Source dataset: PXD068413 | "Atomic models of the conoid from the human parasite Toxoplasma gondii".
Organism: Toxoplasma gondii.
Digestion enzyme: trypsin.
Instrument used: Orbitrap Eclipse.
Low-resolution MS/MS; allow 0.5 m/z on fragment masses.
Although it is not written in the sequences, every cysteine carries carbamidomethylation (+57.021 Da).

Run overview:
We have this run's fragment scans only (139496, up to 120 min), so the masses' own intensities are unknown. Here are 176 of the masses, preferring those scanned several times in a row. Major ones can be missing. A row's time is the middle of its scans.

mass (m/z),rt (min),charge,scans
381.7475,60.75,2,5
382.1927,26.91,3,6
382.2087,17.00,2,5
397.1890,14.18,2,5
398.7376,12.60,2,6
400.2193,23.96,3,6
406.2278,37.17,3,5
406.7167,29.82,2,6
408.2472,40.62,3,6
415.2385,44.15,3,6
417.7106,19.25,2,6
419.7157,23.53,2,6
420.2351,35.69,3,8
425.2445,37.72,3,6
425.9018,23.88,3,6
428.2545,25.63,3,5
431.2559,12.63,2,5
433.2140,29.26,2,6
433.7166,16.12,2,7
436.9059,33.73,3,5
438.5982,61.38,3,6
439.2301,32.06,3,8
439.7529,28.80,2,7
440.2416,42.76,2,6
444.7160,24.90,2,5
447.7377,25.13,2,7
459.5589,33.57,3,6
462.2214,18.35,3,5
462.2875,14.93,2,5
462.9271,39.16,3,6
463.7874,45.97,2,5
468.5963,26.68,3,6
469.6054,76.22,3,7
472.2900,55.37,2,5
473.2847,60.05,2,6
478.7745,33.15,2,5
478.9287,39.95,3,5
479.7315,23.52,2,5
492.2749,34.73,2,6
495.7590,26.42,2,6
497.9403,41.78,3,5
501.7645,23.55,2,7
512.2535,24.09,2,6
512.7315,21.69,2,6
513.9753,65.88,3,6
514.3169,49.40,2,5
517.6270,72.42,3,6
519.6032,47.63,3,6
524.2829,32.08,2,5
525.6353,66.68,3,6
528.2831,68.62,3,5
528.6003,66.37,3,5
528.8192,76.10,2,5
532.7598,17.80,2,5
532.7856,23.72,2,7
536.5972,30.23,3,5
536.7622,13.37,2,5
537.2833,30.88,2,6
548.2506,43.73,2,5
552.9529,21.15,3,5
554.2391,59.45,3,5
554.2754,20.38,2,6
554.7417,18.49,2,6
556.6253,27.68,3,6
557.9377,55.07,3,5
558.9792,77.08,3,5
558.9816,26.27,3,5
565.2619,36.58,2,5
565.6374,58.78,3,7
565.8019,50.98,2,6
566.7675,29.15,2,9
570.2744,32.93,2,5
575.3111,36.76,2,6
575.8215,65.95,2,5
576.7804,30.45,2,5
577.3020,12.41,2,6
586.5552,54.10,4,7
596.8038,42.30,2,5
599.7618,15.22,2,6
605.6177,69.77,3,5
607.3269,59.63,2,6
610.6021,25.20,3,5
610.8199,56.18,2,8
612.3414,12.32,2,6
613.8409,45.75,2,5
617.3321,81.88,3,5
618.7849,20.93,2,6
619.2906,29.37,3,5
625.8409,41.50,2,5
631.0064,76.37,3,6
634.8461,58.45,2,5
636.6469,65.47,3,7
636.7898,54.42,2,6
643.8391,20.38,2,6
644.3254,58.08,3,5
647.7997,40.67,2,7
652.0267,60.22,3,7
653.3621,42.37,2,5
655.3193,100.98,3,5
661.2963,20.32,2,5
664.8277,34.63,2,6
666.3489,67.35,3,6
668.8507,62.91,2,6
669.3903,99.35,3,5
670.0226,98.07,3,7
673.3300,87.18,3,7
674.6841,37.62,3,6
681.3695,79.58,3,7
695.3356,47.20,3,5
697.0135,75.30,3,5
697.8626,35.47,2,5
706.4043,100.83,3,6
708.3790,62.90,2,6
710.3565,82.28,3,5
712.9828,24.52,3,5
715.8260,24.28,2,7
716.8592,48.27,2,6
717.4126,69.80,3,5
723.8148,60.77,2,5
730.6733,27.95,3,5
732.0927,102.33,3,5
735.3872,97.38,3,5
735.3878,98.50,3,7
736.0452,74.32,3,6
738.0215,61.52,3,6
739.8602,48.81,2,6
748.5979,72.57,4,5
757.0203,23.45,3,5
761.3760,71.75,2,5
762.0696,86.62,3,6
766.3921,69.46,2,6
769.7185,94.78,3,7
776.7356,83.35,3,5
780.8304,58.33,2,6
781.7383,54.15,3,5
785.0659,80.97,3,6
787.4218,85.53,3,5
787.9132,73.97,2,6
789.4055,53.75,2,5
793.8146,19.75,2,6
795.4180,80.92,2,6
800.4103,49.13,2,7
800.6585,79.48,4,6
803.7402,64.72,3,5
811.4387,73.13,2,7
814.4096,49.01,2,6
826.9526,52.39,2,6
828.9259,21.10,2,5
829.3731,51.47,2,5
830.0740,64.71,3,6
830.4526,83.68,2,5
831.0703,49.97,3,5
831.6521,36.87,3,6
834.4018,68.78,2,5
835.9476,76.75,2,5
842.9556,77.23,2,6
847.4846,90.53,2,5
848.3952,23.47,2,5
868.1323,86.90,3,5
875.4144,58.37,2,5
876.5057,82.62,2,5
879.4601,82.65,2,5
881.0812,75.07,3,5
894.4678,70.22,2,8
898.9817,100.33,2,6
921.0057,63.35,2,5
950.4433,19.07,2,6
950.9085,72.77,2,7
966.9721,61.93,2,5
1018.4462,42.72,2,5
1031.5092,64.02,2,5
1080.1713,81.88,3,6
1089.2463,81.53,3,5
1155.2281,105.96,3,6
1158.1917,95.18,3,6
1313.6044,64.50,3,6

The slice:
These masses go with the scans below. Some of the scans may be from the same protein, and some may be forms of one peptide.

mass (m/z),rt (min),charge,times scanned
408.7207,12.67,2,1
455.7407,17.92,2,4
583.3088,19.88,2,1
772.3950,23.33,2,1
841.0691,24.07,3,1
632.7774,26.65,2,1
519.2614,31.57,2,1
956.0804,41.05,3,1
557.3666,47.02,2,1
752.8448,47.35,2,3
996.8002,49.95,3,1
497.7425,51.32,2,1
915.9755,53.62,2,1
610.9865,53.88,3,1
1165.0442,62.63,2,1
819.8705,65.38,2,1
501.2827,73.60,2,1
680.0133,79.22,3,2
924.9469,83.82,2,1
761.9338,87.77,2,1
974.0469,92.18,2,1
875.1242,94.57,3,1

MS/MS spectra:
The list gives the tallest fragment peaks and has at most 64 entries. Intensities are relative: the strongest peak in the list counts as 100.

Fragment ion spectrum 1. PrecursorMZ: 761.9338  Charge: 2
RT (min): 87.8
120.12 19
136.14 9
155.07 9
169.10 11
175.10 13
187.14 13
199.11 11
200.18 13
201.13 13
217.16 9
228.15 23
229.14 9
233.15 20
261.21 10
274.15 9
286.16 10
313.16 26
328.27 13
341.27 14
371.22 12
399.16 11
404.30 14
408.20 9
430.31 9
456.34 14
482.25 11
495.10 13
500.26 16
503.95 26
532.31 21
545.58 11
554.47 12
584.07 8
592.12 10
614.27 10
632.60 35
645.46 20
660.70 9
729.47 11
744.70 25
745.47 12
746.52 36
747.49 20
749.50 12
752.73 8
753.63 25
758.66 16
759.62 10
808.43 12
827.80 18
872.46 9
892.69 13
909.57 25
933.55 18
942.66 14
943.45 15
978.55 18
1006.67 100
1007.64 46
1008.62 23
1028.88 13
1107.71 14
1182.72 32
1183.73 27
Possible identities:
#1 QVLPAAAVQELLDR: high, 95%
Protein: ubiquitinyl hydrolase 1 (TGME49_246090, A0A125YZJ4)
Peak annotations: {"1182.72": "y11", "1183.73": "y11 13C", "228.15": "b2", "645.46": "y5", "943.45": "y8", "341.27": "b3", "200.18": "a2", "175.10": "y1", "592.12": "y11++", "872.46": "y7"}

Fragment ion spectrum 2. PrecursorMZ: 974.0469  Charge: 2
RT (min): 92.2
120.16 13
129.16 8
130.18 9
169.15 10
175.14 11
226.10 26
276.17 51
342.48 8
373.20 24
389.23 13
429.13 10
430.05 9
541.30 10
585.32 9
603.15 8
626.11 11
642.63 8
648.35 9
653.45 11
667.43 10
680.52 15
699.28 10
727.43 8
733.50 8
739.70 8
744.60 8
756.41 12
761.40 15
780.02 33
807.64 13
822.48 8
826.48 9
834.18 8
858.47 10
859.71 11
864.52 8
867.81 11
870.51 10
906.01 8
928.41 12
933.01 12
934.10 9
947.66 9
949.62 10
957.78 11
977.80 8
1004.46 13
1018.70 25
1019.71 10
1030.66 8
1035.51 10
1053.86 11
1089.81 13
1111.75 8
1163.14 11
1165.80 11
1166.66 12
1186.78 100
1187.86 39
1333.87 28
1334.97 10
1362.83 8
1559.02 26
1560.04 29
Possible identities:
#1 FQIPQFPAPVAAPTPLPR: very high, 99%
Protein: Uncharacterized protein (TGME49_211440, A0A125YVG2)
Peak annotations: {"1186.78": "y12", "276.17": "b2", "1187.86": "y12 13C", "780.02": "y15++", "1560.04": "y15 13C", "1333.87": "y13", "1559.02": "y15", "1018.70": "y10", "761.40": "b6", "680.52": "y6", "1089.81": "y11", "389.23": "b3", "175.14": "y1", "858.47": "b7", "667.43": "y13++", "1334.97": "y13 13C", "1019.71": "y10 13C", "822.48": "y8", "733.50": "a6 or y7-H2O", "744.60": "b6-NH3"}

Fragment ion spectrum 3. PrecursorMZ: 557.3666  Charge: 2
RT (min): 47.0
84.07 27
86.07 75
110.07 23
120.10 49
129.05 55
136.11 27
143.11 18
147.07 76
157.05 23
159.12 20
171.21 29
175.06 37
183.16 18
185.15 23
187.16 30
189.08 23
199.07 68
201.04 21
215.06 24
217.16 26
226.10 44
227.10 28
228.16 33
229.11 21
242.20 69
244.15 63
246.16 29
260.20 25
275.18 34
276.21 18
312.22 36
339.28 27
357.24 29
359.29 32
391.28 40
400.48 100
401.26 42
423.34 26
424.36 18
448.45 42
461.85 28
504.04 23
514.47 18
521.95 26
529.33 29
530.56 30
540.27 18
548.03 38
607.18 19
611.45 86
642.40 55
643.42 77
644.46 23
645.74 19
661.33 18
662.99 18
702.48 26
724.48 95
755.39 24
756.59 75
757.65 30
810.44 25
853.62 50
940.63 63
Possible identities:
#1 KLETLGLLVK: very high, 99%
Protein: Zinc finger, C3HC4 type (RING finger) domain-containing protein (TGME49_223880, S8F0B3)
Peak annotations: {"147.07": "y1", "86.07": "immonium L/I", "242.20": "b2", "129.05": "y1-H2O", "642.40": "y6 or b6", "548.03": "parent-H2O++", "228.16": "y2-H2O", "359.29": "y3", "246.16": "y2", "529.33": "y5", "755.39": "b7"}

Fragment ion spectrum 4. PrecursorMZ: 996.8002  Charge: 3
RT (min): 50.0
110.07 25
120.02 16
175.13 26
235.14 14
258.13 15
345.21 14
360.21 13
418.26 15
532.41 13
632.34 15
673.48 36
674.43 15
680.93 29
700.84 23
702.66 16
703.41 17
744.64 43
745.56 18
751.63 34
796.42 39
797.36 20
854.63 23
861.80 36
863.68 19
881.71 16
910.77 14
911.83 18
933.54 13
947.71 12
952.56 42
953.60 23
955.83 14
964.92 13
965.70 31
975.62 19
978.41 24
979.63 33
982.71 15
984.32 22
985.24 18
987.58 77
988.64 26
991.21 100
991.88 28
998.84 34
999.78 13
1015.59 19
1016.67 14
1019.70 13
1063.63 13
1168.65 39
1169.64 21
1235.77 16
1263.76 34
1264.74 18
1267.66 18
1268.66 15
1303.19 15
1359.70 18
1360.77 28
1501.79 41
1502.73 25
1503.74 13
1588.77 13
Possible identities:
#1 RLDEYPAFATVHSPHVTDATCESTQR: very high, 99%
Protein: RNA recognition motif 2 protein (TGME49_313910, S8EXT8)
Peak annotations: {"991.21": "parent-H2O+++", "744.64": "b13++", "952.56": "y8", "1501.79": "y13", "1168.65": "y10", "861.80": "b15++", "751.63": "y13++", "1263.76": "b11", "998.84": "y18++", "175.13": "y1", "110.07": "immonium H", "1502.73": "y13 13C", "953.60": "y8 13C", "854.63": "y15-H2O++", "1169.64": "y10 13C", "975.62": "b8-NH3", "863.68": "y15++", "1264.74": "b11 13C", "1267.66": "y11", "1235.77": "a11", "1268.66": "y11 13C", "632.34": "b11++", "532.41": "b9++", "1063.63": "b9", "1588.77": "y14"}

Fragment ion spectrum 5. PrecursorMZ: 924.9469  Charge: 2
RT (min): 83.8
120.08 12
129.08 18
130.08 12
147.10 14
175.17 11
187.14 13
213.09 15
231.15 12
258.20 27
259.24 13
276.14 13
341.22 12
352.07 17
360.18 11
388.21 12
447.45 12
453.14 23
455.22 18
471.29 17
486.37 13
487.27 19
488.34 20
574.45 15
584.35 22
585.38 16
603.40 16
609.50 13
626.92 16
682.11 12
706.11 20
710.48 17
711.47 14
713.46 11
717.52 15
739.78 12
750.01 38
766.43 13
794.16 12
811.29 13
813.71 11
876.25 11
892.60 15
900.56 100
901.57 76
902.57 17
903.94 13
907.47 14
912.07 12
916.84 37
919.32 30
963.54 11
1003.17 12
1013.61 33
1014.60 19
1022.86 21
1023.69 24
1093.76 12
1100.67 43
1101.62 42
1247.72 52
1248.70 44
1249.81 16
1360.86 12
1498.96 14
Possible identities:
#1 EEETLFSLPAEDAELR: very high, 99%
Protein: Uncharacterized protein (TGME49_211440, A0A125YVG2)
Peak annotations: {"900.56": "y8", "1247.72": "y11", "1248.70": "y11 13C", "1100.67": "y10", "916.84": "parent-NH3++", "1013.61": "y9", "584.35": "b5-H2O", "488.34": "y4", "1014.60": "y9 13C", "471.29": "b4-H2O or y4-NH3", "603.40": "y5", "574.45": "a5", "1360.86": "y12", "231.15": "a2", "120.08": "immonium F", "388.21": "b3", "175.17": "y1", "360.18": "a3"}

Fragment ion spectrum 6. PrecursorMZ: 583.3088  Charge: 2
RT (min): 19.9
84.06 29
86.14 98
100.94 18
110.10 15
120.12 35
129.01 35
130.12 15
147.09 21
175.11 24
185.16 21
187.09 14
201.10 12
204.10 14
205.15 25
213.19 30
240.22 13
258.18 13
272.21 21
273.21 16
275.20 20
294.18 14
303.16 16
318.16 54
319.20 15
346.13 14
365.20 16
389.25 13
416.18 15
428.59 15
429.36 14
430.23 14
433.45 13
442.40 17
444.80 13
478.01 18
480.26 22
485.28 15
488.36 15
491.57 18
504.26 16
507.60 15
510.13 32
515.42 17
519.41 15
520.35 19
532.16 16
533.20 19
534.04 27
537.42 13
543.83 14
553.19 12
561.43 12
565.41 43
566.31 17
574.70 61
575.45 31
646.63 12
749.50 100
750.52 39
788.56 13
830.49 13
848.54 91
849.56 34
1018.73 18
Possible identities:
#1 FGIVSEEEKK: very high, 99%
Protein: SAP domain-containing protein (TGME49_202870, S8F324)
Peak annotations: {"749.50": "y6", "86.14": "immonium L/I", "848.54": "y7", "574.70": "parent-H2O++", "318.16": "b3", "750.52": "y6 13C", "129.01": "y1-H2O", "849.56": "y7 13C", "510.13": "y9++ or b9++", "205.15": "b2", "147.09": "y1", "275.20": "y2", "533.20": "y4", "1018.73": "y9", "504.26": "b5", "187.09": "b2-H2O", "389.25": "a4", "258.18": "y2-NH3"}

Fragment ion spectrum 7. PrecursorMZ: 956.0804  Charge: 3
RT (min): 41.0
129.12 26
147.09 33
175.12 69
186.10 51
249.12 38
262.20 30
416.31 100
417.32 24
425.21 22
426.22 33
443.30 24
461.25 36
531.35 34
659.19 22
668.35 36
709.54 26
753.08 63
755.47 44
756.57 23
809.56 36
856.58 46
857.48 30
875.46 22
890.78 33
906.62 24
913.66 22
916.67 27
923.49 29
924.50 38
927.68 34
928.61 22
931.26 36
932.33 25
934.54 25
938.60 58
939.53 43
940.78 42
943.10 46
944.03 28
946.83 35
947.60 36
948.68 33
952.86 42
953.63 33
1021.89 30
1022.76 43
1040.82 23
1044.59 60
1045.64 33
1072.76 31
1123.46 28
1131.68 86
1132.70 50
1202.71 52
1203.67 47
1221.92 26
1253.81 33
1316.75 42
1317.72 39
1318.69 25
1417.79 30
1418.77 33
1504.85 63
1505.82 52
Possible identities:
#1 SSGQTCTTYDM(ox)ISTNASSTTSHDGLAR via the M+1 peak: moderate, 80%
#2 SSGQTCTTYDM(ox)ISTN(deam)ASSTTSHDGLAR: very low, 15%
Protein: RNA recognition motif 2 protein (TGME49_313910, S8EXT8)
Peak annotations for the first candidate: {"416.31": "y4", "1131.68": "y11", "175.12": "b2 or y1", "1504.85": "y15", "753.08": "y15++", "1044.59": "y10", "1202.71": "y12", "1505.82": "y15 13C", "1132.70": "y11 13C", "1203.67": "y12 13C", "856.58": "y8", "755.47": "y7", "1316.75": "y13", "809.56": "y16++", "461.25": "b5", "668.35": "y6", "531.35": "y5", "1253.81": "y23++", "1045.64": "y10 13C", "1418.77": "y14 13C", "147.09": "a2", "1072.76": "y20++", "857.48": "y8 13C", "1417.79": "y14", "1021.89": "y19++", "1123.46": "y21++", "709.54": "y14++", "417.32": "y4 13C", "443.30": "b5-H2O", "756.57": "y7 13C", "659.19": "y13++"}

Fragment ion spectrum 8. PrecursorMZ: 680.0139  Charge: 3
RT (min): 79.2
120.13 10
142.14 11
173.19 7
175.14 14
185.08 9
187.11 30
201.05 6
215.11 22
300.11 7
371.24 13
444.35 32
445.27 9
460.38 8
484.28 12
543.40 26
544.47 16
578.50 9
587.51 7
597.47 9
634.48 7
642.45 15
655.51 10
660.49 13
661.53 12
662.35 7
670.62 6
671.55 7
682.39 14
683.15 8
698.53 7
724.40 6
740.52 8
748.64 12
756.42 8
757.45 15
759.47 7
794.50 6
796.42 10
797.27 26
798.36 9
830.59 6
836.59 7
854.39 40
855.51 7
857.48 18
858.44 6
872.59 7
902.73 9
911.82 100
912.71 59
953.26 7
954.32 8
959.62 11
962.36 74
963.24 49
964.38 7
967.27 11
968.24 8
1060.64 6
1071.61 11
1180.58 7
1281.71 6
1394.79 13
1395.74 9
Possible identities: not identified

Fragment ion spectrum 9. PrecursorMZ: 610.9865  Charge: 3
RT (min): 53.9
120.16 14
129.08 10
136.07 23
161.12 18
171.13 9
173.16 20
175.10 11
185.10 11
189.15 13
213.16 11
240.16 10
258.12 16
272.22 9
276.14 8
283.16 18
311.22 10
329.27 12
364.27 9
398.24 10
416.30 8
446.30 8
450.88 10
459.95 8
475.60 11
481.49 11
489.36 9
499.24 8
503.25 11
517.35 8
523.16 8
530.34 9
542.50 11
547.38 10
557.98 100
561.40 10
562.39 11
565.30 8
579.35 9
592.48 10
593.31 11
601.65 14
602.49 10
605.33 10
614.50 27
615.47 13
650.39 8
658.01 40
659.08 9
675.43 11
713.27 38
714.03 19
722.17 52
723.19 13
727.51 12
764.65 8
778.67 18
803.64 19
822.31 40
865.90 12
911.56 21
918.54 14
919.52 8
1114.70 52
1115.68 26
Possible identities:
#1 TSSIQSLPVDKLEEER: very high, 99%
Protein: SAP domain-containing protein (TGME49_202870, S8F324)
Peak annotations: {"557.98": "y9++", "722.17": "y12++", "1114.70": "y9", "822.31": "y14++", "658.01": "y11++", "614.50": "y10++", "1115.68": "y9 13C", "803.64": "y6", "778.67": "y13++", "161.12": "a2", "258.12": "b3-H2O", "918.54": "y7", "189.15": "b2", "865.90": "y15++", "562.39": "y4", "175.10": "y1", "675.43": "y5", "489.36": "a5", "171.13": "b2-H2O", "276.14": "b3", "764.65": "b14++", "919.52": "y7 13C", "416.30": "y3-NH3", "499.24": "b5-H2O", "459.95": "y7++", "517.35": "b5"}

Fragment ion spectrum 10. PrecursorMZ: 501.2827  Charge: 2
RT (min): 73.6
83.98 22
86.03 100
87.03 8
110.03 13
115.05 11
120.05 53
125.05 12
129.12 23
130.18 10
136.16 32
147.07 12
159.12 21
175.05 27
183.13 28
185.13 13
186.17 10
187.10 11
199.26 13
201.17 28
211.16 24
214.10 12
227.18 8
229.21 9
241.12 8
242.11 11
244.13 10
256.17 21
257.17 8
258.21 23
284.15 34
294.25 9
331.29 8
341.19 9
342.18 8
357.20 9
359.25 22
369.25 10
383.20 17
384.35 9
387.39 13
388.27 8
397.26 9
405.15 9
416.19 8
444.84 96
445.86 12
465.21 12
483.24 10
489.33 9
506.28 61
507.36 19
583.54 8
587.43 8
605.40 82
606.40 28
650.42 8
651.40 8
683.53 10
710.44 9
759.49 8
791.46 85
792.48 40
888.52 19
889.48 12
Possible identities:
#1 LPWVFPSR: high, 95%
Protein: Zinc finger, C3HC4 type (RING finger) domain-containing protein (TGME49_223880, S8F0B3)
Peak annotations: {"444.84": "y7++", "791.46": "y6", "605.40": "y5", "506.28": "y4", "120.05": "immonium F", "792.48": "y6 13C", "183.13": "a2", "606.40": "y5 13C", "175.05": "y1", "211.16": "b2", "359.25": "y3", "159.12": "immonium W", "507.36": "y4 13C", "888.52": "y7", "889.48": "y7 13C", "244.13": "y2-H2O", "369.25": "a3", "397.26": "b3", "341.19": "y3-H2O"}

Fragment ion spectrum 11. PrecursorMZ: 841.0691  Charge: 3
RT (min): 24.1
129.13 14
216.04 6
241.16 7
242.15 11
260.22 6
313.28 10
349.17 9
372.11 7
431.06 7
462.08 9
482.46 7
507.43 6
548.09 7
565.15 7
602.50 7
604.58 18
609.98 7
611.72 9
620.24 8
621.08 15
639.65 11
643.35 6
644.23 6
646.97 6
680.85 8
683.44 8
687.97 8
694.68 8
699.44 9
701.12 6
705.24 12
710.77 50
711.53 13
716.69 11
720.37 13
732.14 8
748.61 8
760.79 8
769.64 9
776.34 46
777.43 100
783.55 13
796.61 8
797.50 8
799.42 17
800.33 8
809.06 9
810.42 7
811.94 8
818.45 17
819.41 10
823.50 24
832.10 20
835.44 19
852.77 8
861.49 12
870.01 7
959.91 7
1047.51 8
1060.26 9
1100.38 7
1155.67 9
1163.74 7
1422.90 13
Possible identities:
#1 KGLQGDTVPSKQEEQCDASLSDK via the M+1 peak: moderate, 80%
Protein: RNA recognition motif 2 protein (TGME49_313910, S8EXT8), if the peptide is right
Peak annotations: {"799.42": "b8", "129.13": "y1-H2O", "705.24": "y12++", "861.49": "y15++", "611.72": "b12-H2O++ or b12-NH3++", "462.08": "y4", "349.17": "y3", "769.64": "y13++", "683.44": "b7-NH3", "1047.51": "y19++", "800.33": "b8 13C"}

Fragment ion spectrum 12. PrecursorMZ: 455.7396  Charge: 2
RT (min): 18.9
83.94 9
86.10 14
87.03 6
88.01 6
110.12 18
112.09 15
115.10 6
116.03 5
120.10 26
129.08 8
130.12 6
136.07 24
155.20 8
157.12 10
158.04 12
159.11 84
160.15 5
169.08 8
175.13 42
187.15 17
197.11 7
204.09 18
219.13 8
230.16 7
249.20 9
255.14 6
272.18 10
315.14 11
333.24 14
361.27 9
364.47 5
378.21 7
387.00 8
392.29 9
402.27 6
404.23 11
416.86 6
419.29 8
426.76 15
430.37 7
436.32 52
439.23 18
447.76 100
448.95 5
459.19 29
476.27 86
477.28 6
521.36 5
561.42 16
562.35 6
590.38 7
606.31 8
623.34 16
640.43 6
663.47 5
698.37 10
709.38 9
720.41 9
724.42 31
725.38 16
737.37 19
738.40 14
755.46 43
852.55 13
Possible identities: not identified

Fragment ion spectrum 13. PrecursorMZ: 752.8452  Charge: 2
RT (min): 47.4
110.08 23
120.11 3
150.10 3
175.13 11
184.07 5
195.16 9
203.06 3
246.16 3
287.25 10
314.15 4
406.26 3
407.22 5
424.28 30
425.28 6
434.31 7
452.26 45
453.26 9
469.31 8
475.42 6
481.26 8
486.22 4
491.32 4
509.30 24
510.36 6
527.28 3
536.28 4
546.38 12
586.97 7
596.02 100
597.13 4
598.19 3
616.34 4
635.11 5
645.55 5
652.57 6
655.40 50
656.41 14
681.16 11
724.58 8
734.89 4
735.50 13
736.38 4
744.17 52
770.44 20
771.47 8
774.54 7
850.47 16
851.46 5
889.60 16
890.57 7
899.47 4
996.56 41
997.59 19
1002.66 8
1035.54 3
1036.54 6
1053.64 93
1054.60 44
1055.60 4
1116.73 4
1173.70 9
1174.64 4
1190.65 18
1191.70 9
Possible identities:
#1 SFGCHEGGREGRR: very low, 35%
Protein: Zinc finger, C3HC4 type (RING finger) domain-containing protein (TGME49_223880, S8F0B3), if the peptide is right
Peak annotations: {"1053.64": "y9", "744.17": "parent-H2O++", "655.40": "y5-H2O", "452.26": "b4", "1054.60": "y9 13C", "424.28": "a4", "110.08": "immonium H", "770.44": "y7-NH3", "656.41": "y5-H2O 13C", "175.13": "y1", "453.26": "b4 13C", "771.47": "y7-NH3 13C", "434.31": "b4-H2O", "1036.54": "y9-NH3", "899.47": "y8-NH3", "1035.54": "y9-H2O", "120.11": "immonium F"}

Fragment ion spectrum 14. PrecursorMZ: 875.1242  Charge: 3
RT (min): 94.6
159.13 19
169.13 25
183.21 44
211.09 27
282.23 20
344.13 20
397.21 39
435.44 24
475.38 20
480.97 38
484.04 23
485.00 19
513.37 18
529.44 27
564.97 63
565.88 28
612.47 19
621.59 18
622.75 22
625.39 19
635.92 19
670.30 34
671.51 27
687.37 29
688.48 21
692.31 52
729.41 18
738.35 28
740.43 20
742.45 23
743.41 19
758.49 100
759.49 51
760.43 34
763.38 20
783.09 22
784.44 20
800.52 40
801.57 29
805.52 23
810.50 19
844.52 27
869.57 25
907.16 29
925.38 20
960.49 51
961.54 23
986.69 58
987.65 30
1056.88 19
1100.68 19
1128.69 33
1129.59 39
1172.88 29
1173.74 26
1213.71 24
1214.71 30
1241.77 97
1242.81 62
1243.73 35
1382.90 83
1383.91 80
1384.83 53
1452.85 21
Possible identities:
#1 QRETGDICPALPLWLDPSVTGIGK: very high, 98%
Protein: RNA recognition motif 2 protein (TGME49_313910, S8EXT8)
Peak annotations: {"758.49": "y8", "1241.77": "b11", "1382.90": "y13", "1383.91": "y13 13C", "564.97": "b10++", "1242.81": "b11 13C", "986.69": "y10", "692.31": "y13++", "960.49": "b8", "759.49": "y8 13C", "800.52": "b7", "480.97": "b8++", "670.30": "b12++ or b6-NH3", "1128.69": "b10", "987.65": "y10 13C", "687.37": "b6", "1172.88": "y11", "529.44": "b9++", "1173.74": "y11 13C", "869.57": "parent-H2O+++", "1213.71": "a11", "961.54": "b8 13C", "475.38": "y5", "784.44": "y15++", "810.50": "b14-H2O++", "1100.68": "a10", "159.13": "immonium W", "621.59": "b11++"}

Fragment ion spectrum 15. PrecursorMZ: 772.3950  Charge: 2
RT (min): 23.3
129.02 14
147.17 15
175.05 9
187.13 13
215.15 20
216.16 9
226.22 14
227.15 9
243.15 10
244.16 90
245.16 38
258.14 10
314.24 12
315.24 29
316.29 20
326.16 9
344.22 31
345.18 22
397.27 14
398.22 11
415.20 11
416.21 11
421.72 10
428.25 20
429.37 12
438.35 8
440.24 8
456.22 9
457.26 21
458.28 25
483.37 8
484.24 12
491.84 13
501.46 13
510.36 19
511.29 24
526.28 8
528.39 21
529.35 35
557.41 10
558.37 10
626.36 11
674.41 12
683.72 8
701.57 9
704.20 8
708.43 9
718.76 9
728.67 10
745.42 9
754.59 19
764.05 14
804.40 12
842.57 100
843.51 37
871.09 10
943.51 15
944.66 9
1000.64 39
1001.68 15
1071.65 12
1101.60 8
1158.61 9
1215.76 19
Possible identities:
#1 SLGAGSAGTPAGATGAAAR: very high, 99%
Protein: Zinc finger, C3HC4 type (RING finger) domain-containing protein (TGME49_223880, S8F0B3)
Peak annotations: {"842.57": "y10", "1000.64": "y12", "843.51": "y10 13C", "529.35": "y6-NH3", "528.39": "y6-H2O", "428.25": "y5-NH3", "1215.76": "y15", "1001.68": "y12 13C", "943.51": "y11", "674.41": "y8", "1071.65": "y13", "258.14": "b3", "175.05": "y1", "745.42": "y9", "1158.61": "y14", "944.66": "y11 13C", "526.28": "b7-H2O"}

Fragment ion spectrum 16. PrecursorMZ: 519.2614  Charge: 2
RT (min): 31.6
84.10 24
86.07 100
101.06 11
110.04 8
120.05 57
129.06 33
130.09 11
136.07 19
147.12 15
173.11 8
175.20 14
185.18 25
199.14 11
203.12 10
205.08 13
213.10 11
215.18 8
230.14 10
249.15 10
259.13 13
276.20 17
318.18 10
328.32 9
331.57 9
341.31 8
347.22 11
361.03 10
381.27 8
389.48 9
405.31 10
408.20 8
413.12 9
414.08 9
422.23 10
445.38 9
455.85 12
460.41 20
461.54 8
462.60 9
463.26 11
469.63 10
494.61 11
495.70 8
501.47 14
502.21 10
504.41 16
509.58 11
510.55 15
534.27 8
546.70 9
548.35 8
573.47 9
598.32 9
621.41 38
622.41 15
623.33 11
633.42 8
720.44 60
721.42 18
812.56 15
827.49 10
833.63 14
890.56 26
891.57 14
Against scan 6, this peptide measures about 128.09 Da lighter. The peaks in common include scan 6's b2, b3, b5 and y1. Moved by the same mass: scan 6's y4 to 405.31 (y3 here), y6 to 621.41 (y5 here), y7 to 720.44 (y6 here), y9 to 890.56 (y8 here).
Possible identities:
#1 FGIVSEEEK: very high, 99%
Protein: SAP domain-containing protein (TGME49_202870, S8F324)
Peak annotations: {"86.07": "immonium L/I", "720.44": "y6", "621.41": "y5", "129.06": "y1-H2O", "890.56": "y8", "721.42": "y6 13C", "276.20": "y2", "504.41": "b5", "622.41": "y5 13C", "147.12": "y1", "510.55": "parent-H2O++", "833.63": "y7", "205.08": "b2", "405.31": "y3", "318.18": "b3", "361.03": "y6++", "633.42": "b6", "408.20": "y7-H2O++", "534.27": "y4"}

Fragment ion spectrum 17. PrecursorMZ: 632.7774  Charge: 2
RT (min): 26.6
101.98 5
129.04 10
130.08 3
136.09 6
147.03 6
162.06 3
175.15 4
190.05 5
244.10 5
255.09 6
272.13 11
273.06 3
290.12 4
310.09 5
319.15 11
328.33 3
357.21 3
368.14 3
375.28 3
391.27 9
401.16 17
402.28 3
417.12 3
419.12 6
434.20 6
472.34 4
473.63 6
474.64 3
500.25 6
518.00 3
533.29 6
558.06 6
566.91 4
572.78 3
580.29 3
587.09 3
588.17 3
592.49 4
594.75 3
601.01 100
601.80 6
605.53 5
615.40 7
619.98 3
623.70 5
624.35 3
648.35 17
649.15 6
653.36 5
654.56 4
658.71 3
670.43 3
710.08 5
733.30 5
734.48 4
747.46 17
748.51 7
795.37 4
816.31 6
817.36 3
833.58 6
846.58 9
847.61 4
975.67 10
Possible identities:
#1 ECEVVDVDSGR: very high, 99%
Protein: RNA recognition motif 2 protein (TGME49_313910, S8EXT8)
Peak annotations: {"648.35": "y6", "401.16": "b3-H2O", "747.46": "y7", "319.15": "y3", "272.13": "b2-H2O", "975.67": "y9", "391.27": "a3", "846.58": "y8", "748.51": "y7 13C", "533.29": "y5", "649.15": "y6 13C", "434.20": "y4", "419.12": "b3", "500.25": "b4-H2O", "175.15": "y1", "290.12": "b2", "847.61": "y8 13C", "402.28": "b3-H2O 13C"}

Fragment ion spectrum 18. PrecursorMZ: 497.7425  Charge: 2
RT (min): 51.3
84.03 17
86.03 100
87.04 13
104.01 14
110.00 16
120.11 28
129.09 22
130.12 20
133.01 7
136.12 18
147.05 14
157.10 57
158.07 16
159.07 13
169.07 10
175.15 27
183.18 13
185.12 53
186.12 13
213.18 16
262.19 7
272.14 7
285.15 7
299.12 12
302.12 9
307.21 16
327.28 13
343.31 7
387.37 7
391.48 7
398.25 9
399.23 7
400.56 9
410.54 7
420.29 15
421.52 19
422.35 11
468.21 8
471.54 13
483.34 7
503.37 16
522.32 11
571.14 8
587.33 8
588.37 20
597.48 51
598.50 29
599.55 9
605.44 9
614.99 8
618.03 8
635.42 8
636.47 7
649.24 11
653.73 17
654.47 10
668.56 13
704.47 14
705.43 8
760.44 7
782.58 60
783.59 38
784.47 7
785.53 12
Possible identities: unassigned

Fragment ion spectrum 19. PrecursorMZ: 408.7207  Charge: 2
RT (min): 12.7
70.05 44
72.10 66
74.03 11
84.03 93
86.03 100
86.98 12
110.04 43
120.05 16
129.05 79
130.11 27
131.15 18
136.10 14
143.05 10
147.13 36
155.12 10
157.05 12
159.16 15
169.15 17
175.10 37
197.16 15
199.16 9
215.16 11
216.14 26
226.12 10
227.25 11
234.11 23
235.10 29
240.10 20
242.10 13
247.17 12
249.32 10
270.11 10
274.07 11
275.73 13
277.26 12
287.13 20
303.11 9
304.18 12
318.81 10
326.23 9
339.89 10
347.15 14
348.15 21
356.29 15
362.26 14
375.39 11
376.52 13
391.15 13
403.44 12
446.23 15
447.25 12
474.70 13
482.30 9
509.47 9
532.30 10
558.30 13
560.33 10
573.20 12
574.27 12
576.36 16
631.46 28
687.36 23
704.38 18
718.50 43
Possible identities:
#1 AGGAVGGATR: moderate, 75%
Protein: Zinc finger, C3HC4 type (RING finger) domain-containing protein (TGME49_223880, S8F0B3), if the peptide is right
Peak annotations: {"129.05": "b2", "72.10": "immonium V", "175.10": "y1", "631.46": "y7", "356.29": "b5", "347.15": "y3", "157.05": "y1-H2O", "560.33": "y6"}

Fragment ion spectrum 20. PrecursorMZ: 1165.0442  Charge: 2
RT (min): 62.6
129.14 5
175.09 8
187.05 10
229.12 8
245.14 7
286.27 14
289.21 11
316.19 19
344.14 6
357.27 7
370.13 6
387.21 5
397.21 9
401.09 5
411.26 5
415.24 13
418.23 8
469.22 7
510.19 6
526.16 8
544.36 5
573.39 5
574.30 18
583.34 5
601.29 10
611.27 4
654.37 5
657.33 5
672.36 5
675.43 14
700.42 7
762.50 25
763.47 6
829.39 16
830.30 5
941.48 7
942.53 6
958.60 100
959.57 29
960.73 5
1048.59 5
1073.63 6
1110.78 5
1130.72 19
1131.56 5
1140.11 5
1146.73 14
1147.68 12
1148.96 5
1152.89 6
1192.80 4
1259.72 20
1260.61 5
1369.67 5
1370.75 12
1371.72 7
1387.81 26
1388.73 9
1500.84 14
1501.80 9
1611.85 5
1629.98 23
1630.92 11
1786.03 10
Possible identities:
#1 ADEVEGVEIQEGDPVSTGVENR: very high, 99%
Protein: RNA recognition motif 2 protein (TGME49_313910, S8EXT8)
Peak annotations: {"958.60": "y9", "959.57": "y9 13C", "1387.81": "y13", "762.50": "y7", "1629.98": "y15", "1259.72": "y12", "1130.72": "y11", "316.19": "b3", "574.30": "y5", "829.39": "b8", "675.43": "y6", "1500.84": "y14", "415.24": "b4", "1370.75": "y13-NH3", "1630.92": "y15 13C", "289.21": "y2", "601.29": "b6", "1786.03": "y17", "187.05": "b2", "1501.80": "y14 13C", "397.21": "b4-H2O", "1388.73": "y13 13C", "418.23": "y3", "175.09": "y1", "526.16": "b5-H2O", "700.42": "b7", "941.48": "y9-NH3", "1371.72": "b13", "763.47": "y7 13C", "942.53": "b9", "1073.63": "y10", "672.36": "a7", "573.39": "a6", "830.30": "b8 13C", "1131.56": "y11 13C", "544.36": "b5", "583.34": "b6-H2O", "387.21": "a4", "1611.85": "y15-H2O", "1369.67": "y13-H2O", "1260.61": "y12 13C", "657.33": "y6-H2O"}

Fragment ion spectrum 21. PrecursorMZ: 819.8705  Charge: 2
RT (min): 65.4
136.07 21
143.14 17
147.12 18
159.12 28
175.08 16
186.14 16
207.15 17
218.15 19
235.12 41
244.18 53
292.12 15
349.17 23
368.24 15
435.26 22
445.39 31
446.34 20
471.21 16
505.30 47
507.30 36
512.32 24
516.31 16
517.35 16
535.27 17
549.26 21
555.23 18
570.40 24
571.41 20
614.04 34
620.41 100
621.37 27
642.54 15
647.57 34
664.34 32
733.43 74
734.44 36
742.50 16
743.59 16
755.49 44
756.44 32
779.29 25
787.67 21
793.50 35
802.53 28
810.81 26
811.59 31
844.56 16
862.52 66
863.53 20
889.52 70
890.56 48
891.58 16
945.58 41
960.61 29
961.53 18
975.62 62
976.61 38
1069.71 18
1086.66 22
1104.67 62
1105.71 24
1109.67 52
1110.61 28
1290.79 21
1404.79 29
Possible identities: unassigned

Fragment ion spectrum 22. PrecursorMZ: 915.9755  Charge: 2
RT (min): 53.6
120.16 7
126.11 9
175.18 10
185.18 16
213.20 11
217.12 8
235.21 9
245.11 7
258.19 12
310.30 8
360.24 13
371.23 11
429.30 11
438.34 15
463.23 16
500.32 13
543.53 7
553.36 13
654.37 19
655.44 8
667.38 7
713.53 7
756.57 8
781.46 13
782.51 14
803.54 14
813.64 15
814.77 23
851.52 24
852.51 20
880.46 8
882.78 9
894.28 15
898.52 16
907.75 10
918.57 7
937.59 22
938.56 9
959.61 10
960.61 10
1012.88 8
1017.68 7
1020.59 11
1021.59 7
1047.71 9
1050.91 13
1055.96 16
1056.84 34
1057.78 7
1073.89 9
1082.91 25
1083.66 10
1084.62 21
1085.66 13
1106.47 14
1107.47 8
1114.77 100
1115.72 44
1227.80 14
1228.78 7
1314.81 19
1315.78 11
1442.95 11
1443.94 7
The same neutral mass as scan 9, in a different charge state and at about the same time. Shared peaks include scan 9's y1, y6, y7 and y9.
Possible identities:
#1 TSSIQSLPVDKLEEER: very high, 99%
Protein: SAP domain-containing protein (TGME49_202870, S8F324)
Peak annotations: {"1114.77": "y9", "1115.72": "y9 13C", "1314.81": "y11", "1227.80": "y10", "803.54": "y6", "500.32": "b5-NH3", "258.19": "b3-H2O", "371.23": "b4-H2O", "1315.78": "y11 13C", "1442.95": "y12", "175.18": "y1", "1228.78": "y10 13C", "1443.94": "y12 13C", "918.57": "y7", "1017.68": "y8"}

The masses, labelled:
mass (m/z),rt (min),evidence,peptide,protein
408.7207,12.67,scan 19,AGGAVGGATR (uncertain),"Zinc finger, C3HC4 type (RING finger) domain-containing protein (S8F0B3), if the peptide is right"
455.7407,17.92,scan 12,not assigned,-
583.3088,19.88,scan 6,FGIVSEEEKK,SAP domain-containing protein (S8F324)
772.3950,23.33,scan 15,SLGAGSAGTPAGATGAAAR,"Zinc finger, C3HC4 type (RING finger) domain-containing protein (S8F0B3)"
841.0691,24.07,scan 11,KGLQGDTVPSKQEEQCDASLSDK via the M+1 peak (uncertain),"RNA recognition motif 2 protein (S8EXT8), if the peptide is right"
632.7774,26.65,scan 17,ECEVVDVDSGR,RNA recognition motif 2 protein (S8EXT8)
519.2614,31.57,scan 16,FGIVSEEEK,SAP domain-containing protein (S8F324)
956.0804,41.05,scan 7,SSGQTCTTYDM(ox)ISTNASSTTSHDGLAR via the M+1 peak (uncertain),RNA recognition motif 2 protein (S8EXT8)
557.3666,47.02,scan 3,KLETLGLLVK,"Zinc finger, C3HC4 type (RING finger) domain-containing protein (S8F0B3)"
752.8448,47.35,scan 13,SFGCHEGGREGRR (only a guess),"Zinc finger, C3HC4 type (RING finger) domain-containing protein (S8F0B3), if the peptide is right"
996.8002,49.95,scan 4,RLDEYPAFATVHSPHVTDATCESTQR,RNA recognition motif 2 protein (S8EXT8)
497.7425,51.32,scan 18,not assigned,-
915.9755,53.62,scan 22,TSSIQSLPVDKLEEER,SAP domain-containing protein (S8F324)
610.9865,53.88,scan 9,TSSIQSLPVDKLEEER,SAP domain-containing protein (S8F324)
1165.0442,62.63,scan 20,ADEVEGVEIQEGDPVSTGVENR,RNA recognition motif 2 protein (S8EXT8)
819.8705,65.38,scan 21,not assigned,-
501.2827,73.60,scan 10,LPWVFPSR,"Zinc finger, C3HC4 type (RING finger) domain-containing protein (S8F0B3)"
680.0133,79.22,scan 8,not assigned,-
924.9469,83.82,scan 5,EEETLFSLPAEDAELR,Uncharacterized protein (A0A125YVG2)
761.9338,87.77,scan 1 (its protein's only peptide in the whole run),QVLPAAAVQELLDR,ubiquitinyl hydrolase 1 (A0A125YZJ4) (rests on one peptide)
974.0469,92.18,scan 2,FQIPQFPAPVAAPTPLPR,Uncharacterized protein (A0A125YVG2)
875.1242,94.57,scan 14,QRETGDICPALPLWLDPSVTGIGK,RNA recognition motif 2 protein (S8EXT8)

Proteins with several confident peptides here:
- Scans 2 and 5: 2 peptides of Uncharacterized protein (TGME49_211440, A0A125YVG2). These scans cover residues 783-800 and 1024-1039 of its 1665 residues.
- Scans 3, 10 and 15: 3 peptides of Zinc finger, C3HC4 type (RING finger) domain-containing protein (TGME49_223880, S8F0B3). These scans cover residues 2465-2483, 3525-3534 and 3695-3702 of its 3893 residues. Scans 13 and 19 may belong here too.
- Scans 4, 7, 14, 17 and 20: 5 peptides of RNA recognition motif 2 protein (TGME49_313910, S8EXT8). These scans cover residues 132-158, 181-191, 244-267, 314-335 and 395-420 of its 903 residues. Scan 11 may belong here too.
- Scans 6, 9, 16 and 22: 3 peptides of SAP domain-containing protein (TGME49_202870, S8F324). These scans cover residues 431-446 and 454-463 of its 506 residues.